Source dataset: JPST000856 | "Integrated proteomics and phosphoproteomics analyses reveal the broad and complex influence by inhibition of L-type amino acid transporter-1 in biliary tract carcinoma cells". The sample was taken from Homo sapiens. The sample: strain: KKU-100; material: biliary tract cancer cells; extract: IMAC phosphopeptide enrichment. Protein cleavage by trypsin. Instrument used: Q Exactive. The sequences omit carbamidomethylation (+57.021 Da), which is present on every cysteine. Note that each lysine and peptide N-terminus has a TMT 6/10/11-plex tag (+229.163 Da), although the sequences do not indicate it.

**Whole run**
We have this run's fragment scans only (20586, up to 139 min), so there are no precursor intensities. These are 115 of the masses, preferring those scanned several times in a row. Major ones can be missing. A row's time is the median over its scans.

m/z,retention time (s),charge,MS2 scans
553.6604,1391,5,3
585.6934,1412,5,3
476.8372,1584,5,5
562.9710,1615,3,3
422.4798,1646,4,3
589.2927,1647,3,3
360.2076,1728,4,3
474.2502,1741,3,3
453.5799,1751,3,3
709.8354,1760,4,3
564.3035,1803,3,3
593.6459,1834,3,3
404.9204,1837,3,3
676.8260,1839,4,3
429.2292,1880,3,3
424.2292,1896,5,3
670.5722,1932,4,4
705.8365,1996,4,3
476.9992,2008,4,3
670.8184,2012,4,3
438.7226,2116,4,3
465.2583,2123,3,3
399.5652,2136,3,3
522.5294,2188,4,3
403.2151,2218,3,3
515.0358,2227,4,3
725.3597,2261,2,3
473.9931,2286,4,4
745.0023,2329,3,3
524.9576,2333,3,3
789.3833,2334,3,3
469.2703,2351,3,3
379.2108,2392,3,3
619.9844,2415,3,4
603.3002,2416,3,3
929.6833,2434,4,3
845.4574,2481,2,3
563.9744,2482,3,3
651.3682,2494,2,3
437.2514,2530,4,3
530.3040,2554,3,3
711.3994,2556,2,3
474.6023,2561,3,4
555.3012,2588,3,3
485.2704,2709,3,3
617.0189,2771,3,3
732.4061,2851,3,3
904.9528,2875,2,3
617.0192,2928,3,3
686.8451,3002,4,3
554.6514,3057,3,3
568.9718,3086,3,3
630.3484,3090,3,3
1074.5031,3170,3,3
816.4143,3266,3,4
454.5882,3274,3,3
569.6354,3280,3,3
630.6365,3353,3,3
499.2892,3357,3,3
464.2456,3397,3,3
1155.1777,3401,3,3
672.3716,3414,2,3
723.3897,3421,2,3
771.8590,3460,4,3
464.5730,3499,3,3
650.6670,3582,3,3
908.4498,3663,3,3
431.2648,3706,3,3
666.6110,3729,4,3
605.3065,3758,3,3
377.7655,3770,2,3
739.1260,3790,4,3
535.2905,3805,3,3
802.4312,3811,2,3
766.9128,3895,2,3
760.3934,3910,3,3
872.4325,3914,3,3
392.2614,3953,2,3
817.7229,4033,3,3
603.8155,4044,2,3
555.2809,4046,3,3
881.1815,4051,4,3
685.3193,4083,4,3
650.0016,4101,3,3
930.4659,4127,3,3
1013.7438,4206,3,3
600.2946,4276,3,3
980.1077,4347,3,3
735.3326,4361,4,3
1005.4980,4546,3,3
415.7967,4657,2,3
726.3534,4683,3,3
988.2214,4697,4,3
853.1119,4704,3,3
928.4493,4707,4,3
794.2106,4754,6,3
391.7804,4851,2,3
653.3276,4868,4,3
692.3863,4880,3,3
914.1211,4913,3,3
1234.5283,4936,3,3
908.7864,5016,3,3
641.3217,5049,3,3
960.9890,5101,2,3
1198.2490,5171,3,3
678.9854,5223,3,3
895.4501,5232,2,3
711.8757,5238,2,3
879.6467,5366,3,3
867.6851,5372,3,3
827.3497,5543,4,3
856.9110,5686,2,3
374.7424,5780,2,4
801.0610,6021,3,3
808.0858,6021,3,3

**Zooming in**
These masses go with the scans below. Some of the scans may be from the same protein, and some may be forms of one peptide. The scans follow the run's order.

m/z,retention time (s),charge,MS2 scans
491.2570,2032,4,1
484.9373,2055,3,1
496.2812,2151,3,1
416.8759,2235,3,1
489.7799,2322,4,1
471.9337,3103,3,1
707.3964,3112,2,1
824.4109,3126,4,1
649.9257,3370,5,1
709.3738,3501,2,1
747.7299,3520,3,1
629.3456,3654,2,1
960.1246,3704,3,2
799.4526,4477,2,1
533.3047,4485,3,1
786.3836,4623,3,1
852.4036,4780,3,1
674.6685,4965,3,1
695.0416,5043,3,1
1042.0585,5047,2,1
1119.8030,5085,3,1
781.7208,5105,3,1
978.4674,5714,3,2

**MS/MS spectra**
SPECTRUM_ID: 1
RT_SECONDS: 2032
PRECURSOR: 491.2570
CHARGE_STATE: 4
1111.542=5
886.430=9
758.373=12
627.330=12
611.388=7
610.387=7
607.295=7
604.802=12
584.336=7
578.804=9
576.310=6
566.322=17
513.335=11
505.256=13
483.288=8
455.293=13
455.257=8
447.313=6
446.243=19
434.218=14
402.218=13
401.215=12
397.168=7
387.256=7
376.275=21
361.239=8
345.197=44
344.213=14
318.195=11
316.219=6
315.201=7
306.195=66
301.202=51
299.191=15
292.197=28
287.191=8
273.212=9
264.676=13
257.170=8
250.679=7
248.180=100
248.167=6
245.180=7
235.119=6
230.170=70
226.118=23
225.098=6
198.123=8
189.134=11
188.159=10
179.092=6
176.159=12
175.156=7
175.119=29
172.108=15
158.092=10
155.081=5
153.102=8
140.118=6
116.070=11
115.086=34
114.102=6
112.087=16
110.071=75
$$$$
Peptide candidates: no reliable match

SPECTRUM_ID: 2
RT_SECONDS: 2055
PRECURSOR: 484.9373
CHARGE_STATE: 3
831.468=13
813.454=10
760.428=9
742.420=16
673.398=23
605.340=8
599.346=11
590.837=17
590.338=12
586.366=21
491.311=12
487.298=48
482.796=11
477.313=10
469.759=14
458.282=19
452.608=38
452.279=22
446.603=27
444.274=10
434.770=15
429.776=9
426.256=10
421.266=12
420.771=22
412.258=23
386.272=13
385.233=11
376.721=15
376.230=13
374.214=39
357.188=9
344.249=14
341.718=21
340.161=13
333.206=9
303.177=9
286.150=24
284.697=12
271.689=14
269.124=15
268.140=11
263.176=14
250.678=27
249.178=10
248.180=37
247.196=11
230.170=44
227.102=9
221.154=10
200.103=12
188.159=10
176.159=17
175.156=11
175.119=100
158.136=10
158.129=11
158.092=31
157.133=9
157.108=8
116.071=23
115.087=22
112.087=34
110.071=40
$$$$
Peptide candidates:
- RRAS[Phospho]SVLAQR (98%)
Protein: Etoposide-induced protein 2.4 homolog (EI24, O14681)
Annotation:
ion	m/z
y1	175.12
y2	303.18
y3	374.21
y4	487.30
y5	586.37
y6	673.40
b1	386.27
b2(2+)	271.69
y1-H2O	157.11
y1-NH3	158.09
y2-NH3	286.15
y3-NH3	357.19
y7-H3PO4	742.42
y8-H3PO4	813.45
b2-NH3(2+)	263.18
b4-H3PO4(2+)	341.72
b5-H3PO4(2+)	385.23
b6-H3PO4(2+)	434.77
b7-H3PO4(2+)	491.31
prec-H3PO4(3+)	452.28
int VLAQ	412.26
immonium R-NH3	112.09
intact tag	230.17

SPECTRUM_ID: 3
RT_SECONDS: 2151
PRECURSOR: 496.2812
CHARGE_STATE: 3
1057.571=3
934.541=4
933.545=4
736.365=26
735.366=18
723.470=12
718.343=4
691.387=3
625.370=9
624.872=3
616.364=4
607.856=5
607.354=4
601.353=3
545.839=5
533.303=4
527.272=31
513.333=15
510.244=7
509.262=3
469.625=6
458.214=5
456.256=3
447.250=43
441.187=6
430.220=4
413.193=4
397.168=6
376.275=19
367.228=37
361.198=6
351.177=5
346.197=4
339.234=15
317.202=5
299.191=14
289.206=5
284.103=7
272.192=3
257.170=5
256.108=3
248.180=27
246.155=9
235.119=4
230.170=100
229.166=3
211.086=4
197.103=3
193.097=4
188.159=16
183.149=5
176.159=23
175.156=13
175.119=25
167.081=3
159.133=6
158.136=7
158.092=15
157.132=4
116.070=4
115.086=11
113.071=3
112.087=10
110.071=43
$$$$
Peptide candidates:
- S[Phospho]PGGRPIHK (90%)
Protein: Mitochondrial fission regulator 2 (MTFR2, Q6P444)
Annotation:
ion	m/z
y1	376.28
y2	513.33
y2(2+)	257.17
y4	723.47
y8(2+)	545.84
b1	397.17
immonium H	110.07
immonium R-NH3	112.09
intact tag	230.17

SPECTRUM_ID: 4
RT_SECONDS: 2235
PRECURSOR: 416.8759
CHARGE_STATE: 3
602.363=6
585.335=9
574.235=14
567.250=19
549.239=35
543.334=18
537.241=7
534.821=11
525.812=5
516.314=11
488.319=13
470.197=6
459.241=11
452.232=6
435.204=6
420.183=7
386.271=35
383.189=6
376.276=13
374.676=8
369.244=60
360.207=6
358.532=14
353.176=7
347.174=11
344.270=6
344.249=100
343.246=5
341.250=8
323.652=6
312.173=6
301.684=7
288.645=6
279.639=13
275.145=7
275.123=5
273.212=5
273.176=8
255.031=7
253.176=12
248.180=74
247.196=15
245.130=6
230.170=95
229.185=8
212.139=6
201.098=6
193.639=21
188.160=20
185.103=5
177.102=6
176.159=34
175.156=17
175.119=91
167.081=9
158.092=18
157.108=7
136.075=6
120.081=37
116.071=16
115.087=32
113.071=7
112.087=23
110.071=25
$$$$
Peptide candidates: no reliable match

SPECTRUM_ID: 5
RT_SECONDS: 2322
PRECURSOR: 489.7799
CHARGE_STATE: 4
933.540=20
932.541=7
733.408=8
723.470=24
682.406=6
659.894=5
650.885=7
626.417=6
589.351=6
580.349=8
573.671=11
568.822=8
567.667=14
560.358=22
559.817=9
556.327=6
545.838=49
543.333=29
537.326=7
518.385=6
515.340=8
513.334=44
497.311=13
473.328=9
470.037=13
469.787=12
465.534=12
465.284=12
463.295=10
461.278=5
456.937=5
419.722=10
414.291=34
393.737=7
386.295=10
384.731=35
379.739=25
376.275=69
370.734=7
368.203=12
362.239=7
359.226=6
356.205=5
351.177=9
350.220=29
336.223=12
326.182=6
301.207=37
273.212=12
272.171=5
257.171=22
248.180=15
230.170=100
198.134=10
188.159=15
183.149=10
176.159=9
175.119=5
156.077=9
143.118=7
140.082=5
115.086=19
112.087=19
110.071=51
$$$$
Compared with scan 3, this peptide measures about 469.27 Da heavier. The peaks in common include scan 3's y1, y2, y2(2+), y4 and y8(2+).
Peptide candidates:
- AIERS[Phospho]PGGRPIHK (99%)
Protein: Mitochondrial fission regulator 2 (MTFR2, Q6P444)
Annotation:
ion	m/z
y1	376.28
y2	513.33
y2(2+)	257.17
y3	626.42
y4	723.47
y4(2+)	362.24
y7(2+)	497.31
y8(2+)	545.84
b1	301.21
b2	414.29
b3	543.33
b4(2+)	350.22
y8-NH3(2+)	537.33
y9-H3PO4(2+)	580.35
b4-NH3	682.41
b5-H3PO4(2+)	384.73
a1	273.21
a2	386.30
a3	515.34
prec-H3PO4(4+)	465.28
int PGGR	368.20
immonium H	110.07
immonium R-NH3	112.09
intact tag	230.17
prec-H3PO4(4+) iso1	465.53

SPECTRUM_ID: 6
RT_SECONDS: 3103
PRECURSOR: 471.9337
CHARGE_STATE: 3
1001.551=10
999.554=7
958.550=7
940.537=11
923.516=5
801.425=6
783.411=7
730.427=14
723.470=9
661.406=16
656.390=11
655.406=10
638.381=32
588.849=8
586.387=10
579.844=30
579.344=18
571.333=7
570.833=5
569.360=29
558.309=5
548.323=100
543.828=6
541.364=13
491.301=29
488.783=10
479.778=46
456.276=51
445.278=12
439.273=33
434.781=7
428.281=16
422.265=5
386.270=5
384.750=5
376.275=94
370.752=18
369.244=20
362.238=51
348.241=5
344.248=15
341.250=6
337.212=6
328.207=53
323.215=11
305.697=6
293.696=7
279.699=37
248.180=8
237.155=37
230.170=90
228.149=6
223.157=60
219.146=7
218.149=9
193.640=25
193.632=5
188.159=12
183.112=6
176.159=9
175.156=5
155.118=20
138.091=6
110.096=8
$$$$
Peptide candidates:
- RSLS[Phospho]LGDK (99%)
Protein: Synergin gamma (SYNRG, Q9UMZ2)
Annotation:
ion	m/z
y1	376.28
y2	491.30
y3	548.32
y4	661.41
b1	386.27
b1(2+)	193.64
b2(2+)	237.16
b3	586.39
b3(2+)	293.70
y5-H3PO4	730.43
b2-NH3	456.28
b2-H2O(2+)	228.15
b3-NH3	569.36
b4-H3PO4	655.41
b4-H3PO4(2+)	328.21
b5-H3PO4(2+)	384.75
b7-H3PO4	940.54
prec-H3PO4(3+)	439.27
intact tag	230.17

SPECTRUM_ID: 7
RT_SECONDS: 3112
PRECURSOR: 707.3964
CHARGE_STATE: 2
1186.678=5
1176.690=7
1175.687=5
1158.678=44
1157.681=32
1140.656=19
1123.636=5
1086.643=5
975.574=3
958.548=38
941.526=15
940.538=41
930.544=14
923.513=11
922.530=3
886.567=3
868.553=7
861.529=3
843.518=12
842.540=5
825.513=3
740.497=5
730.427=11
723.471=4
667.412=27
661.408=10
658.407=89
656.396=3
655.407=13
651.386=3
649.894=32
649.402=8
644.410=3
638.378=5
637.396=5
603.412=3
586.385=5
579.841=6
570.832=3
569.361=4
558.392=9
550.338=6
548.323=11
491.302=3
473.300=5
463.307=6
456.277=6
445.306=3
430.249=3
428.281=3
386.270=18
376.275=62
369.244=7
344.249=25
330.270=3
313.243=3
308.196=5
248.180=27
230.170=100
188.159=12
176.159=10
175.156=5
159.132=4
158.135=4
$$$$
Same neutral mass as scan 6, in a different charge state and at about the same time. The peaks in common include scan 6's b1, b3, y1, y2, y3 and y4.
Peptide candidates:
- RSLS[Phospho]LGDK (99%)
Protein: Synergin gamma (SYNRG, Q9UMZ2)
Annotation:
ion	m/z
y1	376.28
y2	491.30
y3	548.32
y4	661.41
b1	386.27
b2	473.30
b3	586.39
y5-H3PO4	730.43
y6-H3PO4	843.52
y7-H3PO4	930.54
b2-NH3	456.28
b3-NH3	569.36
b4-H3PO4	655.41
b6-H3PO4	825.51
b7-H3PO4	940.54
a2	445.31
a3	558.39
prec-H3PO4(2+)	658.41
intact tag	230.17

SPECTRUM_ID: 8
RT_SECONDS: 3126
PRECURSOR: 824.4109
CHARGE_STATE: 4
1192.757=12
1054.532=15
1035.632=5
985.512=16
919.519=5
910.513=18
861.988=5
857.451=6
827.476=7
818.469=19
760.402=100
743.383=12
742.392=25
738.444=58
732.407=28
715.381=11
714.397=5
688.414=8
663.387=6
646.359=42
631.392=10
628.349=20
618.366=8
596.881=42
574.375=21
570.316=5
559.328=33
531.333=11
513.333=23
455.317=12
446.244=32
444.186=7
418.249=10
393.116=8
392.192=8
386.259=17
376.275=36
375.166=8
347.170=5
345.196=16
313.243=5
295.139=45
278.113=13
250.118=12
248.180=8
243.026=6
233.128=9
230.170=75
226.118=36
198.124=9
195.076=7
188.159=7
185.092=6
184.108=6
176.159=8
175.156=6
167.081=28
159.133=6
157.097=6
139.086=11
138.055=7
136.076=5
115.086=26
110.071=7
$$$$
Peptide candidates:
- DTLSNPQS[Phospho]PQPSPYNS[Phospho]PKPQHK (95%)
Protein: E3 ubiquitin-protein ligase NEDD4-like (NEDD4L, Q96PU5)
Annotation:
ion	m/z
y1	376.28
y2	513.33
y4	738.44
y6	1192.76
y6(2+)	596.88
b1	345.20
b2	446.24
b3	559.33
b4	646.36
b5	760.40
b6	857.45
b7	985.51
y7-H3PO4(2+)	631.39
y8-H3PO4(2+)	688.41
y10-H3PO4(2+)	818.47
y11-H3PO4(2+)	861.99
y12-H3PO4(2+)	910.51
b4-H2O	628.35
b5-H2O	742.39
b8-H3PO4	1054.53
a2	418.25
a3	531.33
a4	618.37
a5	732.41
int PS-CO	157.10
int PS-H2O	167.08
int PS	185.09
int PQ-CO	198.12
int PQ	226.12
int YN-CO	250.12
int YN	278.11
int PYN	375.17
int PQS[Phospho]	393.12
int PK	455.32
immonium H	110.07
immonium Y	136.08
intact tag	230.17

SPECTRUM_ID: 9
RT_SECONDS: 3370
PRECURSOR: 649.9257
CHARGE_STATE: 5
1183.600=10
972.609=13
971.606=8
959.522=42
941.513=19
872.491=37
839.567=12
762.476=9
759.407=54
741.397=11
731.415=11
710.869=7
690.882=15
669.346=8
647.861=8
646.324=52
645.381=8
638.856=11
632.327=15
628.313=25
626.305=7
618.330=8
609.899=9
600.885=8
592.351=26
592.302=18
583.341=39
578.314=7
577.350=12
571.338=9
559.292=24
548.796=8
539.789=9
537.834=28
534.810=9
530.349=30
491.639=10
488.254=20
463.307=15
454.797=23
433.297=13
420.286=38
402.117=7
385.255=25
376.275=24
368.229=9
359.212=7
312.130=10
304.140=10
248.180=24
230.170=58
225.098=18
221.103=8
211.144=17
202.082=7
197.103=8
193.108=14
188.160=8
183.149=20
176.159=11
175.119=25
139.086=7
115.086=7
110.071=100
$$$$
Peptide candidates:
- EEASLLSHSPGTSNQSQPCS[Phospho]PKPIR (99%)
Protein: mRNA (2'-O-methyladenosine-N(6)-)-methyltransferase (PCIF1, Q9H4Z3)
Annotation:
ion	m/z
y1	175.12
y3	385.26
y5	839.57
y5(2+)	420.29
y8(2+)	632.33
b1	359.21
b2	488.25
b3	559.29
b4	646.32
b5	759.41
b6	872.49
b7	959.52
b8(2+)	548.80
b11(2+)	669.35
y3-NH3	368.23
y6-H3PO4(2+)	454.80
y7-H3PO4(2+)	534.81
y8-H3PO4(2+)	583.34
y10-H3PO4(2+)	690.88
b4-H2O	628.31
b5-H2O	741.40
b7-H2O	941.51
b8-H2O(2+)	539.79
b12-H2O(2+)	710.87
a4	618.33
a5	731.42
int PI-CO	183.15
int SH-CO	197.10
int SN	202.08
int PI	211.14
int SH	225.10
int SHS	312.13
immonium H	110.07
intact tag	230.17

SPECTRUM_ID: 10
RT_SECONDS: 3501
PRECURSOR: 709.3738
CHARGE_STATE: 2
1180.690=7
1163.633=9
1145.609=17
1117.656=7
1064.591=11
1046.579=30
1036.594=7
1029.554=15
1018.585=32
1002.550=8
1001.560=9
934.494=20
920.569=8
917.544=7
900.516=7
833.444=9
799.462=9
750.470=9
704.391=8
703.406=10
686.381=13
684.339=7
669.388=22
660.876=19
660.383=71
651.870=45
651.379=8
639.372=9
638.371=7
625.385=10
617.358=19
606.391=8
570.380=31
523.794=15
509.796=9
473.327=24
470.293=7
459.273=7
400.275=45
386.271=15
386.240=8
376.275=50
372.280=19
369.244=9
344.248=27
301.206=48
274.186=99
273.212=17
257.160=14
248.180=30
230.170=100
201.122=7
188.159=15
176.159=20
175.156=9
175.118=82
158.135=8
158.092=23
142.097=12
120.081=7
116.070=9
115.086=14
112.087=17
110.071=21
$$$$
Peptide candidates:
- RTFS[Phospho]LTEVR (55%)
- RTFSLT[Phospho]EVR (45%)
Protein: Chromosome-associated kinesin KIF4A (KIF4A, O95239)
Annotation, taking the likeliest candidate:
ion	m/z
y1	175.12
y2	274.19
y5	617.36
b1	386.27
y1-NH3	158.09
y2-NH3	257.16
y6-H3PO4	686.38
y7-H3PO4	833.44
y8-H3PO4	934.49
b2-NH3	470.29
b4-H3PO4	703.41
b6-H3PO4	917.54
b6-H3PO4(2+)	459.27
b7-H3PO4	1046.58
b7-H3PO4(2+)	523.79
a3	606.39
prec-H3PO4(2+)	660.38
immonium R-NH3	112.09
immonium F	120.08
intact tag	230.17

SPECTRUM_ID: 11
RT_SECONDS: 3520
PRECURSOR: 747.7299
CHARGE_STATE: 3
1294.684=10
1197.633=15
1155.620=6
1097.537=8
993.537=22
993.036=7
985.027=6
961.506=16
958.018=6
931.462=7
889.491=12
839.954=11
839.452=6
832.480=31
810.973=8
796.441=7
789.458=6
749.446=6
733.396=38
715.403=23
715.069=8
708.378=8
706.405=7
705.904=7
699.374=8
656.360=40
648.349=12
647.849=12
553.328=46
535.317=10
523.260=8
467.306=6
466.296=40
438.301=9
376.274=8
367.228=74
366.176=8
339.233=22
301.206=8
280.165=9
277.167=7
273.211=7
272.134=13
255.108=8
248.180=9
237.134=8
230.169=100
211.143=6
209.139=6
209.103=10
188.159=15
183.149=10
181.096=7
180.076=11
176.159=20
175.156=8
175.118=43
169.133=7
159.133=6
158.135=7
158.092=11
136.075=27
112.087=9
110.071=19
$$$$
Peptide candidates:
- HVSPVT[Phospho]PPREVPIYANR (99%)
Protein: Disintegrin and metalloproteinase domain-containing protein 9 (ADAM9, Q13443)
Annotation:
ion	m/z
y1	175.12
y4	523.26
y6	733.40
y8	961.51
y11(2+)	656.36
b1	367.23
b2	466.30
b3	553.33
b3(2+)	277.17
b5	749.45
y1-NH3	158.09
y2-NH3	272.13
y10-NH3	1197.63
y11-NH3	1294.68
y11-NH3(2+)	647.85
y15-H3PO4(2+)	839.45
b3-H2O	535.32
b11-H3PO4(2+)	705.90
b13-H3PO4(2+)	810.97
a1	339.23
a2	438.30
prec-H3PO4(3+)	715.07
int PI-CO	183.15
int PI	211.14
immonium H	110.07
immonium R-NH3	112.09
immonium Y	136.08
intact tag	230.17
y11-NH3(2+) iso1	648.35
b11-H3PO4(2+) iso1	706.41
y15-H3PO4(2+) iso1	839.95

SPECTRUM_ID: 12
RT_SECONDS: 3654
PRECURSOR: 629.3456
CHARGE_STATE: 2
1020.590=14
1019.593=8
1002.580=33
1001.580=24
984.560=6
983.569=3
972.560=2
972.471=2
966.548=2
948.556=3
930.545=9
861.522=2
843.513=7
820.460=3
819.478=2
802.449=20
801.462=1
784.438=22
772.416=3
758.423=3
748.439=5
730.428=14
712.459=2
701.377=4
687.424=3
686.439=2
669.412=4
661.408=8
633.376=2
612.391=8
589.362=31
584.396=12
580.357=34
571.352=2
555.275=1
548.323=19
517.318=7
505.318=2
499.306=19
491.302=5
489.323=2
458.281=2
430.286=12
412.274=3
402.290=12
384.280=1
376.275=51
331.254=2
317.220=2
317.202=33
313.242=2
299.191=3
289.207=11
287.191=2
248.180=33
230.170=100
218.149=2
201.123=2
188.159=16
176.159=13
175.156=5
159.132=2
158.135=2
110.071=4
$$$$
Against scan 7, this peptide measures about 156.10 Da lighter. Recurring here: that scan's y1, y2, y3 and y4. Moved by the same mass: that scan's b2 to 317.20 (b1 here), b3 to 430.29 (b2 here).
Peptide candidates:
- SLS[Phospho]LGDK (98%)
Protein: Synergin gamma (SYNRG, Q9UMZ2)
Annotation:
ion	m/z
y1	376.28
y2	491.30
y3	548.32
y4	661.41
b1	317.20
b2	430.29
y5-H3PO4	730.43
y6-H3PO4	843.51
b2-H2O	412.27
b3-H3PO4	499.31
b4-H3PO4	612.39
b5-H3PO4	669.41
b6-H3PO4	784.44
a1	289.21
a2	402.29
prec-H3PO4(2+)	580.36
intact tag	230.17

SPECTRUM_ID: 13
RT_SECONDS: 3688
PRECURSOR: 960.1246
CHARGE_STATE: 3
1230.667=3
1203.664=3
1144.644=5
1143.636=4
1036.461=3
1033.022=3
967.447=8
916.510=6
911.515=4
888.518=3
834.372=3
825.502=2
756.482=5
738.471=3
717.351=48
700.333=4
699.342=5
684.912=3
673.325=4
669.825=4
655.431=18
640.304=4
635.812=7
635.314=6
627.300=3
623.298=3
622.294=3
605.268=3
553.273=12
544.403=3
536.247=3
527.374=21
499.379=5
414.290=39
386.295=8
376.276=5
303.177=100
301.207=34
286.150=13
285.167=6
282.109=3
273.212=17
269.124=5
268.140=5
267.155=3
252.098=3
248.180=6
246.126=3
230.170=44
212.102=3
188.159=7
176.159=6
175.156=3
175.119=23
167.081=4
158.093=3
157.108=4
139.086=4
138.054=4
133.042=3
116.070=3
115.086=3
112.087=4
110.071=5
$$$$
Peptide candidates:
- ALIQTCLNSPDS[Phospho]PPRSDPTTDQR (95%)
Protein: Serum response factor (SRF, P11831)
Annotation:
ion	m/z
y1	175.12
y2	303.18
y6	717.35
y11(2+)	635.31
b1	301.21
b2	414.29
b3	527.37
b4	655.43
b5	756.48
b6	916.51
b8	1143.64
b9	1230.67
y1-H2O	157.11
y1-NH3	158.09
y2-H2O	285.17
y2-NH3	286.15
y6-H2O	699.34
y12-H3PO4(2+)	669.83
b5-H2O	738.47
a1	273.21
a2	386.30
a3	499.38
a6	888.52
int PPRSD	553.27
immonium R-NH3	112.09
immonium C(cam)	133.04
intact tag	230.17
y11(2+) iso1	635.81
b8 iso1	1144.64

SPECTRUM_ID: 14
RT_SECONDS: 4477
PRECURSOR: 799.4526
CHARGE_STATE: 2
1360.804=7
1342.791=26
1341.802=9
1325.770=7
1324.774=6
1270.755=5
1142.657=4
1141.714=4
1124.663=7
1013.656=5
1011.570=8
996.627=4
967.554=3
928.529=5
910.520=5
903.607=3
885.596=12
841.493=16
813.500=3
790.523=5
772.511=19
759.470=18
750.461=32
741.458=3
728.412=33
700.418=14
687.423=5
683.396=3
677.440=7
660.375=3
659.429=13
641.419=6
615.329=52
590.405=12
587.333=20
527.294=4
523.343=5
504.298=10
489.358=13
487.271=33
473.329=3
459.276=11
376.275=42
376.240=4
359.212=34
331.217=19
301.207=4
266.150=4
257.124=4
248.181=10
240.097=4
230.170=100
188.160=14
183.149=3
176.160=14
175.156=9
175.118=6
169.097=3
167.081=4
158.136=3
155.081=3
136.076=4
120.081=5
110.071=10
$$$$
Peptide candidates:
- EQQLLS[Phospho]TLK (85%)
- EQQLLST[Phospho]LK (15%)
Protein: Chromosome-associated kinesin KIF4A (KIF4A, O95239)
Annotation, taking the likeliest candidate:
ion	m/z
y1	376.28
y2	489.36
y3	590.41
b1	359.21
b2	487.27
b3	615.33
b4	728.41
b5	841.49
y4-H3PO4	659.43
y5-H3PO4	772.51
y6-H3PO4	885.60
y7-H3PO4	1013.66
y8-H3PO4	1141.71
b6-H3PO4	910.52
b7-H3PO4	1011.57
a1	331.22
a2	459.28
a3	587.33
a4	700.42
a5	813.50
prec-H3PO4(2+)	750.46
int QQ	257.12
intact tag	230.17

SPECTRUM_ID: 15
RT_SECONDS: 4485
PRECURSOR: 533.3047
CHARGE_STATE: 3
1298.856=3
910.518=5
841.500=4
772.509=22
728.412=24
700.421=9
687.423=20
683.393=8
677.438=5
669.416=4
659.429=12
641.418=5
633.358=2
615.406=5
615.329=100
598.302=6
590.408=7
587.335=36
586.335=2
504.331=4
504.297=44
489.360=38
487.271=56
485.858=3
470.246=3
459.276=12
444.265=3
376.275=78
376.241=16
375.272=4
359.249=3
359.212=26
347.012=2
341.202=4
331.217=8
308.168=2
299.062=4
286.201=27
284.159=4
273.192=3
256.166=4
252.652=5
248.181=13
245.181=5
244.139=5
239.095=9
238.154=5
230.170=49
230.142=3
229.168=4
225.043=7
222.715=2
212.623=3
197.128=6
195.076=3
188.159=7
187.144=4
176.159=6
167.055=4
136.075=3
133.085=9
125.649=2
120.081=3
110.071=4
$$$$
Same neutral mass as scan 14, at another charge and at about the same time. Recurring here: scan 14's b1, b2, b3, b4, b5, y1, y2 and y3.
Peptide candidates:
- EQQLLS[Phospho]TLK (99%)
Protein: Chromosome-associated kinesin KIF4A (KIF4A, O95239)
Annotation:
ion	m/z
y1	376.28
y2	489.36
y2(2+)	245.18
y3	590.41
b1	359.21
b2	487.27
b3	615.33
b4	728.41
b5	841.50
y1-NH3	359.25
y4-H3PO4	659.43
y5-H3PO4	772.51
b2-NH3	470.25
b3-NH3	598.30
b6-H3PO4	910.52
a1	331.22
a2	459.28
a3	587.34
a4	700.42
intact tag	230.17

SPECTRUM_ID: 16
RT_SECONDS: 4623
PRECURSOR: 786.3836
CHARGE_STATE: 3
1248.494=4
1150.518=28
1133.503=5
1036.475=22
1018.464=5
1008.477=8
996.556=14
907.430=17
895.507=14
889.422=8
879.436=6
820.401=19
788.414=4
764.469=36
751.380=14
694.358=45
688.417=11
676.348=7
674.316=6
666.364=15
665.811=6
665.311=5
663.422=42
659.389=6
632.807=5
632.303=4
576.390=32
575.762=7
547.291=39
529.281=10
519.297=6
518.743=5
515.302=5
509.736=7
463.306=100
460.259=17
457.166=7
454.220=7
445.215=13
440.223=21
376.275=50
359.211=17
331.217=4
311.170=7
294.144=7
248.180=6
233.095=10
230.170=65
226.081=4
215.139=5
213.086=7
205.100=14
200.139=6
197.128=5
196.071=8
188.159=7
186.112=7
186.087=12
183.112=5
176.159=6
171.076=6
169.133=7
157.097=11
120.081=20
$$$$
Peptide candidates:
- ETSFGS[Phospho]SENITMTSLSK (65%)
- ETSFGSS[Phospho]ENITMTSLSK (35%)
Protein: Synergin gamma (SYNRG, Q9UMZ2)
Annotation, taking the likeliest candidate:
ion	m/z
y1	376.28
y2	463.31
y3	576.39
y4	663.42
y5	764.47
y6	895.51
y7	996.56
b1	359.21
b2	460.26
b3	547.29
b4	694.36
b5	751.38
b9	1248.49
b3-H2O	529.28
b4-H2O	676.35
b6-H3PO4	820.40
b7-H3PO4	907.43
b8-H3PO4	1036.48
b9-H3PO4	1150.52
a1	331.22
a3	519.30
a4	666.36
int IT-H2O	197.13
int TM-CO	205.10
int IT	215.14
int TM	233.10
immonium F	120.08
intact tag	230.17

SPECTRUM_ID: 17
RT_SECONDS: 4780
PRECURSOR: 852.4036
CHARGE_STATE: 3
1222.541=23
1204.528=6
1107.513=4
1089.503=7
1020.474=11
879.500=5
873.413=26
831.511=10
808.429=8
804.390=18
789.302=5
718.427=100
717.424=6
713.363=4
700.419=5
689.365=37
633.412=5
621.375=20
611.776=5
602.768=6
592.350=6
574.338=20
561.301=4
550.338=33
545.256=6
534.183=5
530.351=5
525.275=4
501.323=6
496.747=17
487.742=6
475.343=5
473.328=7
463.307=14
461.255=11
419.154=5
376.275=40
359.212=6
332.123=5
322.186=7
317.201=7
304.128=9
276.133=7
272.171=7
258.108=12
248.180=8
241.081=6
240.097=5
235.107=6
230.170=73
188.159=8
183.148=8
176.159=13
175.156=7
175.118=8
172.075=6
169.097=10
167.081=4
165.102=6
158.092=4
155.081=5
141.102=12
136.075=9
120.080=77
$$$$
Peptide candidates:
- SGSLDDS[Phospho]FSDFQELPASSK (85%)
- SGSLDDSFS[Phospho]DFQELPASSK (15%)
Protein: Synergin gamma (SYNRG, Q9UMZ2)
Annotation, taking the likeliest candidate:
ion	m/z
y1	376.28
y2	463.31
y3	550.34
y4	621.38
y5	718.43
y6	831.51
b1	317.20
b3	461.26
b4	574.34
b5	689.37
b6	804.39
y5-H2O	700.42
b7-H3PO4	873.41
b8-H3PO4	1020.47
b9-H3PO4	1107.51
b10-H3PO4	1222.54
int PA-CO	141.10
int PA	169.10
int FS	235.11
int QE-H2O	240.10
int QE	258.11
int FQ	276.13
immonium F	120.08
intact tag	230.17

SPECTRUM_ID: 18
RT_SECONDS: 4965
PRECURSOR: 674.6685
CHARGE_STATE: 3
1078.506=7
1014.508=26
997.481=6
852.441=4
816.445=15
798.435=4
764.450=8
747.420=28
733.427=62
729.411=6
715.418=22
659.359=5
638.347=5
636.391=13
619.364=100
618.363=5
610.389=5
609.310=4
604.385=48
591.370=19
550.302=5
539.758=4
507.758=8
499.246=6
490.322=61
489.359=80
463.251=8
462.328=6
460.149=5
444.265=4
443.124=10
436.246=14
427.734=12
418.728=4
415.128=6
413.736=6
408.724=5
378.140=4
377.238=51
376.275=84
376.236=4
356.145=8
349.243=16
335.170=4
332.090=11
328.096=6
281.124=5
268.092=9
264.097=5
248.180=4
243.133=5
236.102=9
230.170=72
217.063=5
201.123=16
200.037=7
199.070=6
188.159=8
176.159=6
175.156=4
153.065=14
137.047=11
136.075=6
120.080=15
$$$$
Peptide candidates:
- FLEQS[Phospho]M[Oxidation]DIEDLK (99%)
Protein: Chromosome-associated kinesin KIF4A (KIF4A, O95239) (or a close relative)
Annotation:
ion	m/z
y1	376.28
y2	489.36
y3	604.39
y4	733.43
b1	377.24
b2	490.32
b3	619.36
b4	747.42
y4-H2O	715.42
b4-H2O	729.41
b5-H3PO4	816.45
b7-H3PO4	1078.51
a1	349.24
a2	462.33
a3	591.37
int LE	243.13
immonium F	120.08
intact tag	230.17

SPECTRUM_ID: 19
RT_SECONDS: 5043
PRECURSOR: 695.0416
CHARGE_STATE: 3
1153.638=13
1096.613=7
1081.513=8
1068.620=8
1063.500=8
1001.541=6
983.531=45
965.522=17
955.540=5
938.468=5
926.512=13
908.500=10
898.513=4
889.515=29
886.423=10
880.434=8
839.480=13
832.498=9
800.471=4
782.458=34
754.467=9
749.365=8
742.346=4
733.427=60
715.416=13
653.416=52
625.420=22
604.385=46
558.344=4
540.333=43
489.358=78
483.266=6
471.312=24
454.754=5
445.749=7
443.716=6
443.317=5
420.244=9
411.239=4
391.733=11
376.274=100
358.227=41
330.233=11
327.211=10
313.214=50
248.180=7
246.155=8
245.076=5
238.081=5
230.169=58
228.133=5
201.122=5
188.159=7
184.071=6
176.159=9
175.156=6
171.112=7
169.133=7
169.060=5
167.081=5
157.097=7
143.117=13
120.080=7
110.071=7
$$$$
Peptide candidates:
- QLS[Phospho]LEGSGLGVEDLK (99%)
Protein: Synergin gamma (SYNRG, Q9UMZ2)
Annotation:
ion	m/z
y1	376.27
y2	489.36
y3	604.39
y4	733.43
y5	832.50
y6	889.52
b1	358.23
b2	471.31
b5	880.43
b8	1081.51
y4-H2O	715.42
b3-H3PO4	540.33
b4-H3PO4	653.42
b5-H3PO4	782.46
b6-H3PO4	839.48
b7-H3PO4	926.51
b8-H3PO4	983.53
b8-H2O	1063.50
b9-H3PO4	1096.61
b10-H3PO4	1153.64
a1	330.23
a2	443.32
int GL-CO	143.12
int GV	157.10
int GL	171.11
int GLG	228.13
int ED	245.08
intact tag	230.17

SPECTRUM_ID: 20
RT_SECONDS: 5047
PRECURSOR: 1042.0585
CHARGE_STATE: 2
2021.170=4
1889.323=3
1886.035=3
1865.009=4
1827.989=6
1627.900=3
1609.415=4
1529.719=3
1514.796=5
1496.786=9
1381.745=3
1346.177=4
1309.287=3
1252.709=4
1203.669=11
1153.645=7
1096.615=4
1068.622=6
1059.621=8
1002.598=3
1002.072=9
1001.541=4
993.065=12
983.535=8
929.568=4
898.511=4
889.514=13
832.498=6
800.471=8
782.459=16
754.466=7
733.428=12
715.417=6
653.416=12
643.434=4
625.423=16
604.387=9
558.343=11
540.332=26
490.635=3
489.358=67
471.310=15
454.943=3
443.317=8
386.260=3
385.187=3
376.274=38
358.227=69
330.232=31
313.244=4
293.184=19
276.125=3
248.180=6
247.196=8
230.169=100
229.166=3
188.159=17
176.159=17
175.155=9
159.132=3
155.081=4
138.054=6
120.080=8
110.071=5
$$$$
The same neutral mass as scan 19, in a different charge state and at about the same time. Shared peaks include scan 19's b1, b2, y1, y2, y3, y4, y5 and y6.
Peptide candidates:
- QLS[Phospho]LEGSGLGVEDLK (70%)
- QLSLEGS[Phospho]GLGVEDLK (30%)
Protein: Synergin gamma (SYNRG, Q9UMZ2)
Annotation, taking the likeliest candidate:
ion	m/z
y1	376.27
y2	489.36
y3	604.39
y4	733.43
y5	832.50
y6	889.51
y7	1002.60
y8	1059.62
y10	1203.67
b1	358.23
b2	471.31
y4-H2O	715.42
y14-H3PO4	1627.90
b3-H3PO4	540.33
b4-H3PO4	653.42
b5-H3PO4	782.46
b8-H3PO4	983.54
b9-H3PO4	1096.62
b10-H3PO4	1153.65
b11-H3PO4	1252.71
b12-H3PO4	1381.75
b13-H3PO4	1496.79
a1	330.23
a2	443.32
prec-H3PO4(2+)	993.07
intact tag	230.17

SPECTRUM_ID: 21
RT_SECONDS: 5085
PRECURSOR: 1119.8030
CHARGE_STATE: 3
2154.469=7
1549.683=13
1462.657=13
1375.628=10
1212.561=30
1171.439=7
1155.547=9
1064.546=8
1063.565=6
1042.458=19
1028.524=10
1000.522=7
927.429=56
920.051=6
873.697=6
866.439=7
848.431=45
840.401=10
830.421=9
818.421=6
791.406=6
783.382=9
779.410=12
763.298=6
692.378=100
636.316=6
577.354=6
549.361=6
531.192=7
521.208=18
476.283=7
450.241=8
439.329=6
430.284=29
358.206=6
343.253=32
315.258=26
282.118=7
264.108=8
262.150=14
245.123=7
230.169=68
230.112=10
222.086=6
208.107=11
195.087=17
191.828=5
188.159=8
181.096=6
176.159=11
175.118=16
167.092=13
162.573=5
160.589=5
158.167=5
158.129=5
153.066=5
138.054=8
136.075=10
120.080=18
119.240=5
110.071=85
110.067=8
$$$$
Peptide candidates:
- LSFDSSPTS[Phospho]S[Phospho]TDGHSSYGLDSGFCTISR (30%)
- LSFDSSPTSS[Phospho]T[Phospho]DGHSSYGLDSGFCTISR (20%)
- LSFDSSPTS[Phospho]ST[Phospho]DGHSSYGLDSGFCTISR (20%)
- other (30%)
Protein: Cdc42 effector protein 1 (CDC42EP1, Q00587), if the peptide is right
Annotation, taking the likeliest candidate:
ion	m/z
y1	175.12
y2	262.15
y4	476.28
y5	636.32
y6	783.38
y7	840.40
y8	927.43
y9	1042.46
y10	1155.55
y11	1212.56
y12	1375.63
y13	1462.66
y14	1549.68
b1	343.25
b2	430.28
b3	577.35
b4	692.38
b5	779.41
b6	866.44
b8	1064.55
y2-NH3	245.12
y3-NH3	358.21
b6-H2O	848.43
a1	315.26
a3	549.36
int GH-CO	167.09
int GH	195.09
int GHS-H2O	264.11
int GHS	282.12
immonium H	110.07
immonium F	120.08
immonium Y	136.08
intact tag	230.17

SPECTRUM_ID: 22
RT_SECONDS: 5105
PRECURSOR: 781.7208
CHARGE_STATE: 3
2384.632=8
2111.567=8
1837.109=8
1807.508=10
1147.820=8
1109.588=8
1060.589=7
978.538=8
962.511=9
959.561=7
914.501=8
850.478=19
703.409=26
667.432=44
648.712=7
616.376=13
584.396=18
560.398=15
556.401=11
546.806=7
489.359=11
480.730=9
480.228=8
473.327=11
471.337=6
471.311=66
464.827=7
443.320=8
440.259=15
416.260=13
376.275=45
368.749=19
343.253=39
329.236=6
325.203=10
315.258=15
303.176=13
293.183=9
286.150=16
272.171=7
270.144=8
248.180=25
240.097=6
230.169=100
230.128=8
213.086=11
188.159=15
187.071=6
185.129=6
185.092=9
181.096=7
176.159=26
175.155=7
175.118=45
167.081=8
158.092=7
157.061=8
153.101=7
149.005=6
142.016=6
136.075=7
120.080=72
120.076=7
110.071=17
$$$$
Peptide candidates:
- LQIT[Phospho]PDSN[Deamidated]GEQFSSLIQR (60%)
- LQIT[Phospho]PDSNGEQFSSLIQR selected as M+1 (25%)
Protein: E3 ubiquitin-protein ligase NEDD4-like (NEDD4L, Q96PU5)
Annotation, taking the likeliest candidate:
ion	m/z
y1	175.12
y2	303.18
y3	416.26
y5	616.38
y6	703.41
y7	850.48
y8	978.54
b1	343.25
b2	471.31
b3	584.40
y1-NH3	158.09
y2-NH3	286.15
b4-H3PO4	667.43
a1	315.26
a2	443.32
a3	556.40
int PD-CO	185.09
int GE	187.07
int PD	213.09
immonium F	120.08
intact tag	230.17

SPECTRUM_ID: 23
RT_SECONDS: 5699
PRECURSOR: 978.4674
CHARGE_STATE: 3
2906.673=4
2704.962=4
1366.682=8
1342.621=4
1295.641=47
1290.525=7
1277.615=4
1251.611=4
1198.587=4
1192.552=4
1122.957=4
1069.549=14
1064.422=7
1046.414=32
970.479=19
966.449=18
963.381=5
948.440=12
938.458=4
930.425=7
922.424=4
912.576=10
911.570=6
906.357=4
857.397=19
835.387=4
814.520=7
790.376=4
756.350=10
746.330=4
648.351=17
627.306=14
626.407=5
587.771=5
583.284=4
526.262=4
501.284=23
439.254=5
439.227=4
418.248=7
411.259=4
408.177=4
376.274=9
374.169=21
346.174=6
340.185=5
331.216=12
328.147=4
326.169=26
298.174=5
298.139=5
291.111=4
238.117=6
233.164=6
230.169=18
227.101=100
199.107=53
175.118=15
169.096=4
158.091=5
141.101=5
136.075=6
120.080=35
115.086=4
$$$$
Peptide candidates: unknown

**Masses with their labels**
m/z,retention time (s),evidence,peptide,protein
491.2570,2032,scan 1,unassigned,-
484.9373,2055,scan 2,RRAS[Phospho]SVLAQR,EI24
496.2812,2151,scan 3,S[Phospho]PGGRPIHK,MTFR2
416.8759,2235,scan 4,unassigned,-
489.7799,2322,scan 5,AIERS[Phospho]PGGRPIHK,MTFR2
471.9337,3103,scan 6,RSLS[Phospho]LGDK,SYNRG
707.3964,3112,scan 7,RSLS[Phospho]LGDK,SYNRG
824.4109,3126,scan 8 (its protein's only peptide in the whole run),DTLSNPQS[Phospho]PQPSPYNS[Phospho]PKPQHK,NEDD4L (rests on one peptide)
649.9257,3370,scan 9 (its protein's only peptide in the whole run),EEASLLSHSPGTSNQSQPCS[Phospho]PKPIR,PCIF1 (rests on one peptide)
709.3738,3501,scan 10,RTFS[Phospho]LTEVR (site uncertain),KIF4A
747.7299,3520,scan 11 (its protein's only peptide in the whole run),HVSPVT[Phospho]PPREVPIYANR,ADAM9 (rests on one peptide)
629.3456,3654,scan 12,SLS[Phospho]LGDK,SYNRG
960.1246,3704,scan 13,ALIQTCLNSPDS[Phospho]PPRSDPTTDQR,SRF
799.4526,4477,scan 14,EQQLLS[Phospho]TLK (site uncertain),KIF4A
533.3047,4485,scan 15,EQQLLS[Phospho]TLK,KIF4A
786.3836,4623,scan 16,ETSFGS[Phospho]SENITMTSLSK (site uncertain),SYNRG
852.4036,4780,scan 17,SGSLDDS[Phospho]FSDFQELPASSK (site uncertain),SYNRG
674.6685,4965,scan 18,FLEQS[Phospho]M[Oxidation]DIEDLK,KIF4A (or a close relative)
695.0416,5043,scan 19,QLS[Phospho]LEGSGLGVEDLK,SYNRG
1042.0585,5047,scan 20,QLS[Phospho]LEGSGLGVEDLK (site uncertain),SYNRG
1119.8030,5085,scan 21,LSFDSSPTS[Phospho]S[Phospho]TDGHSSYGLDSGFCTISR (only a guess),"CDC42EP1, if the peptide is right"
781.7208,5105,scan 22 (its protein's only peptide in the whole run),LQIT[Phospho]PDSN[Deamidated]GEQFSSLIQR (uncertain),NEDD4L (rests on one peptide)
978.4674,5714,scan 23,unassigned,-

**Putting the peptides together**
- Scans 3 and 5: 2 peptides of Mitochondrial fission regulator 2 (MTFR2, Q6P444). These scans cover residues 287-299 of its 385 residues.
- Scans 6, 7, 12, 16, 17, 19 and 20: 5 peptides of Synergin gamma (SYNRG, Q9UMZ2). These scans cover residues 467-485, 750-764, 930-946 and 1072-1079 of its 1314 residues.
- Scans 8 and 22: 2 peptides of E3 ubiquitin-protein ligase NEDD4-like (NEDD4L, Q96PU5). These scans cover residues 315-332 and 472-493 of its 975 residues.
- Scans 10, 14, 15 and 18: 3 peptides of Chromosome-associated kinesin KIF4A (KIF4A, O95239). These scans cover residues 798-806, 956-964 and 1034-1045 of its 1232 residues. 1 of the peptides could also come from a close relative.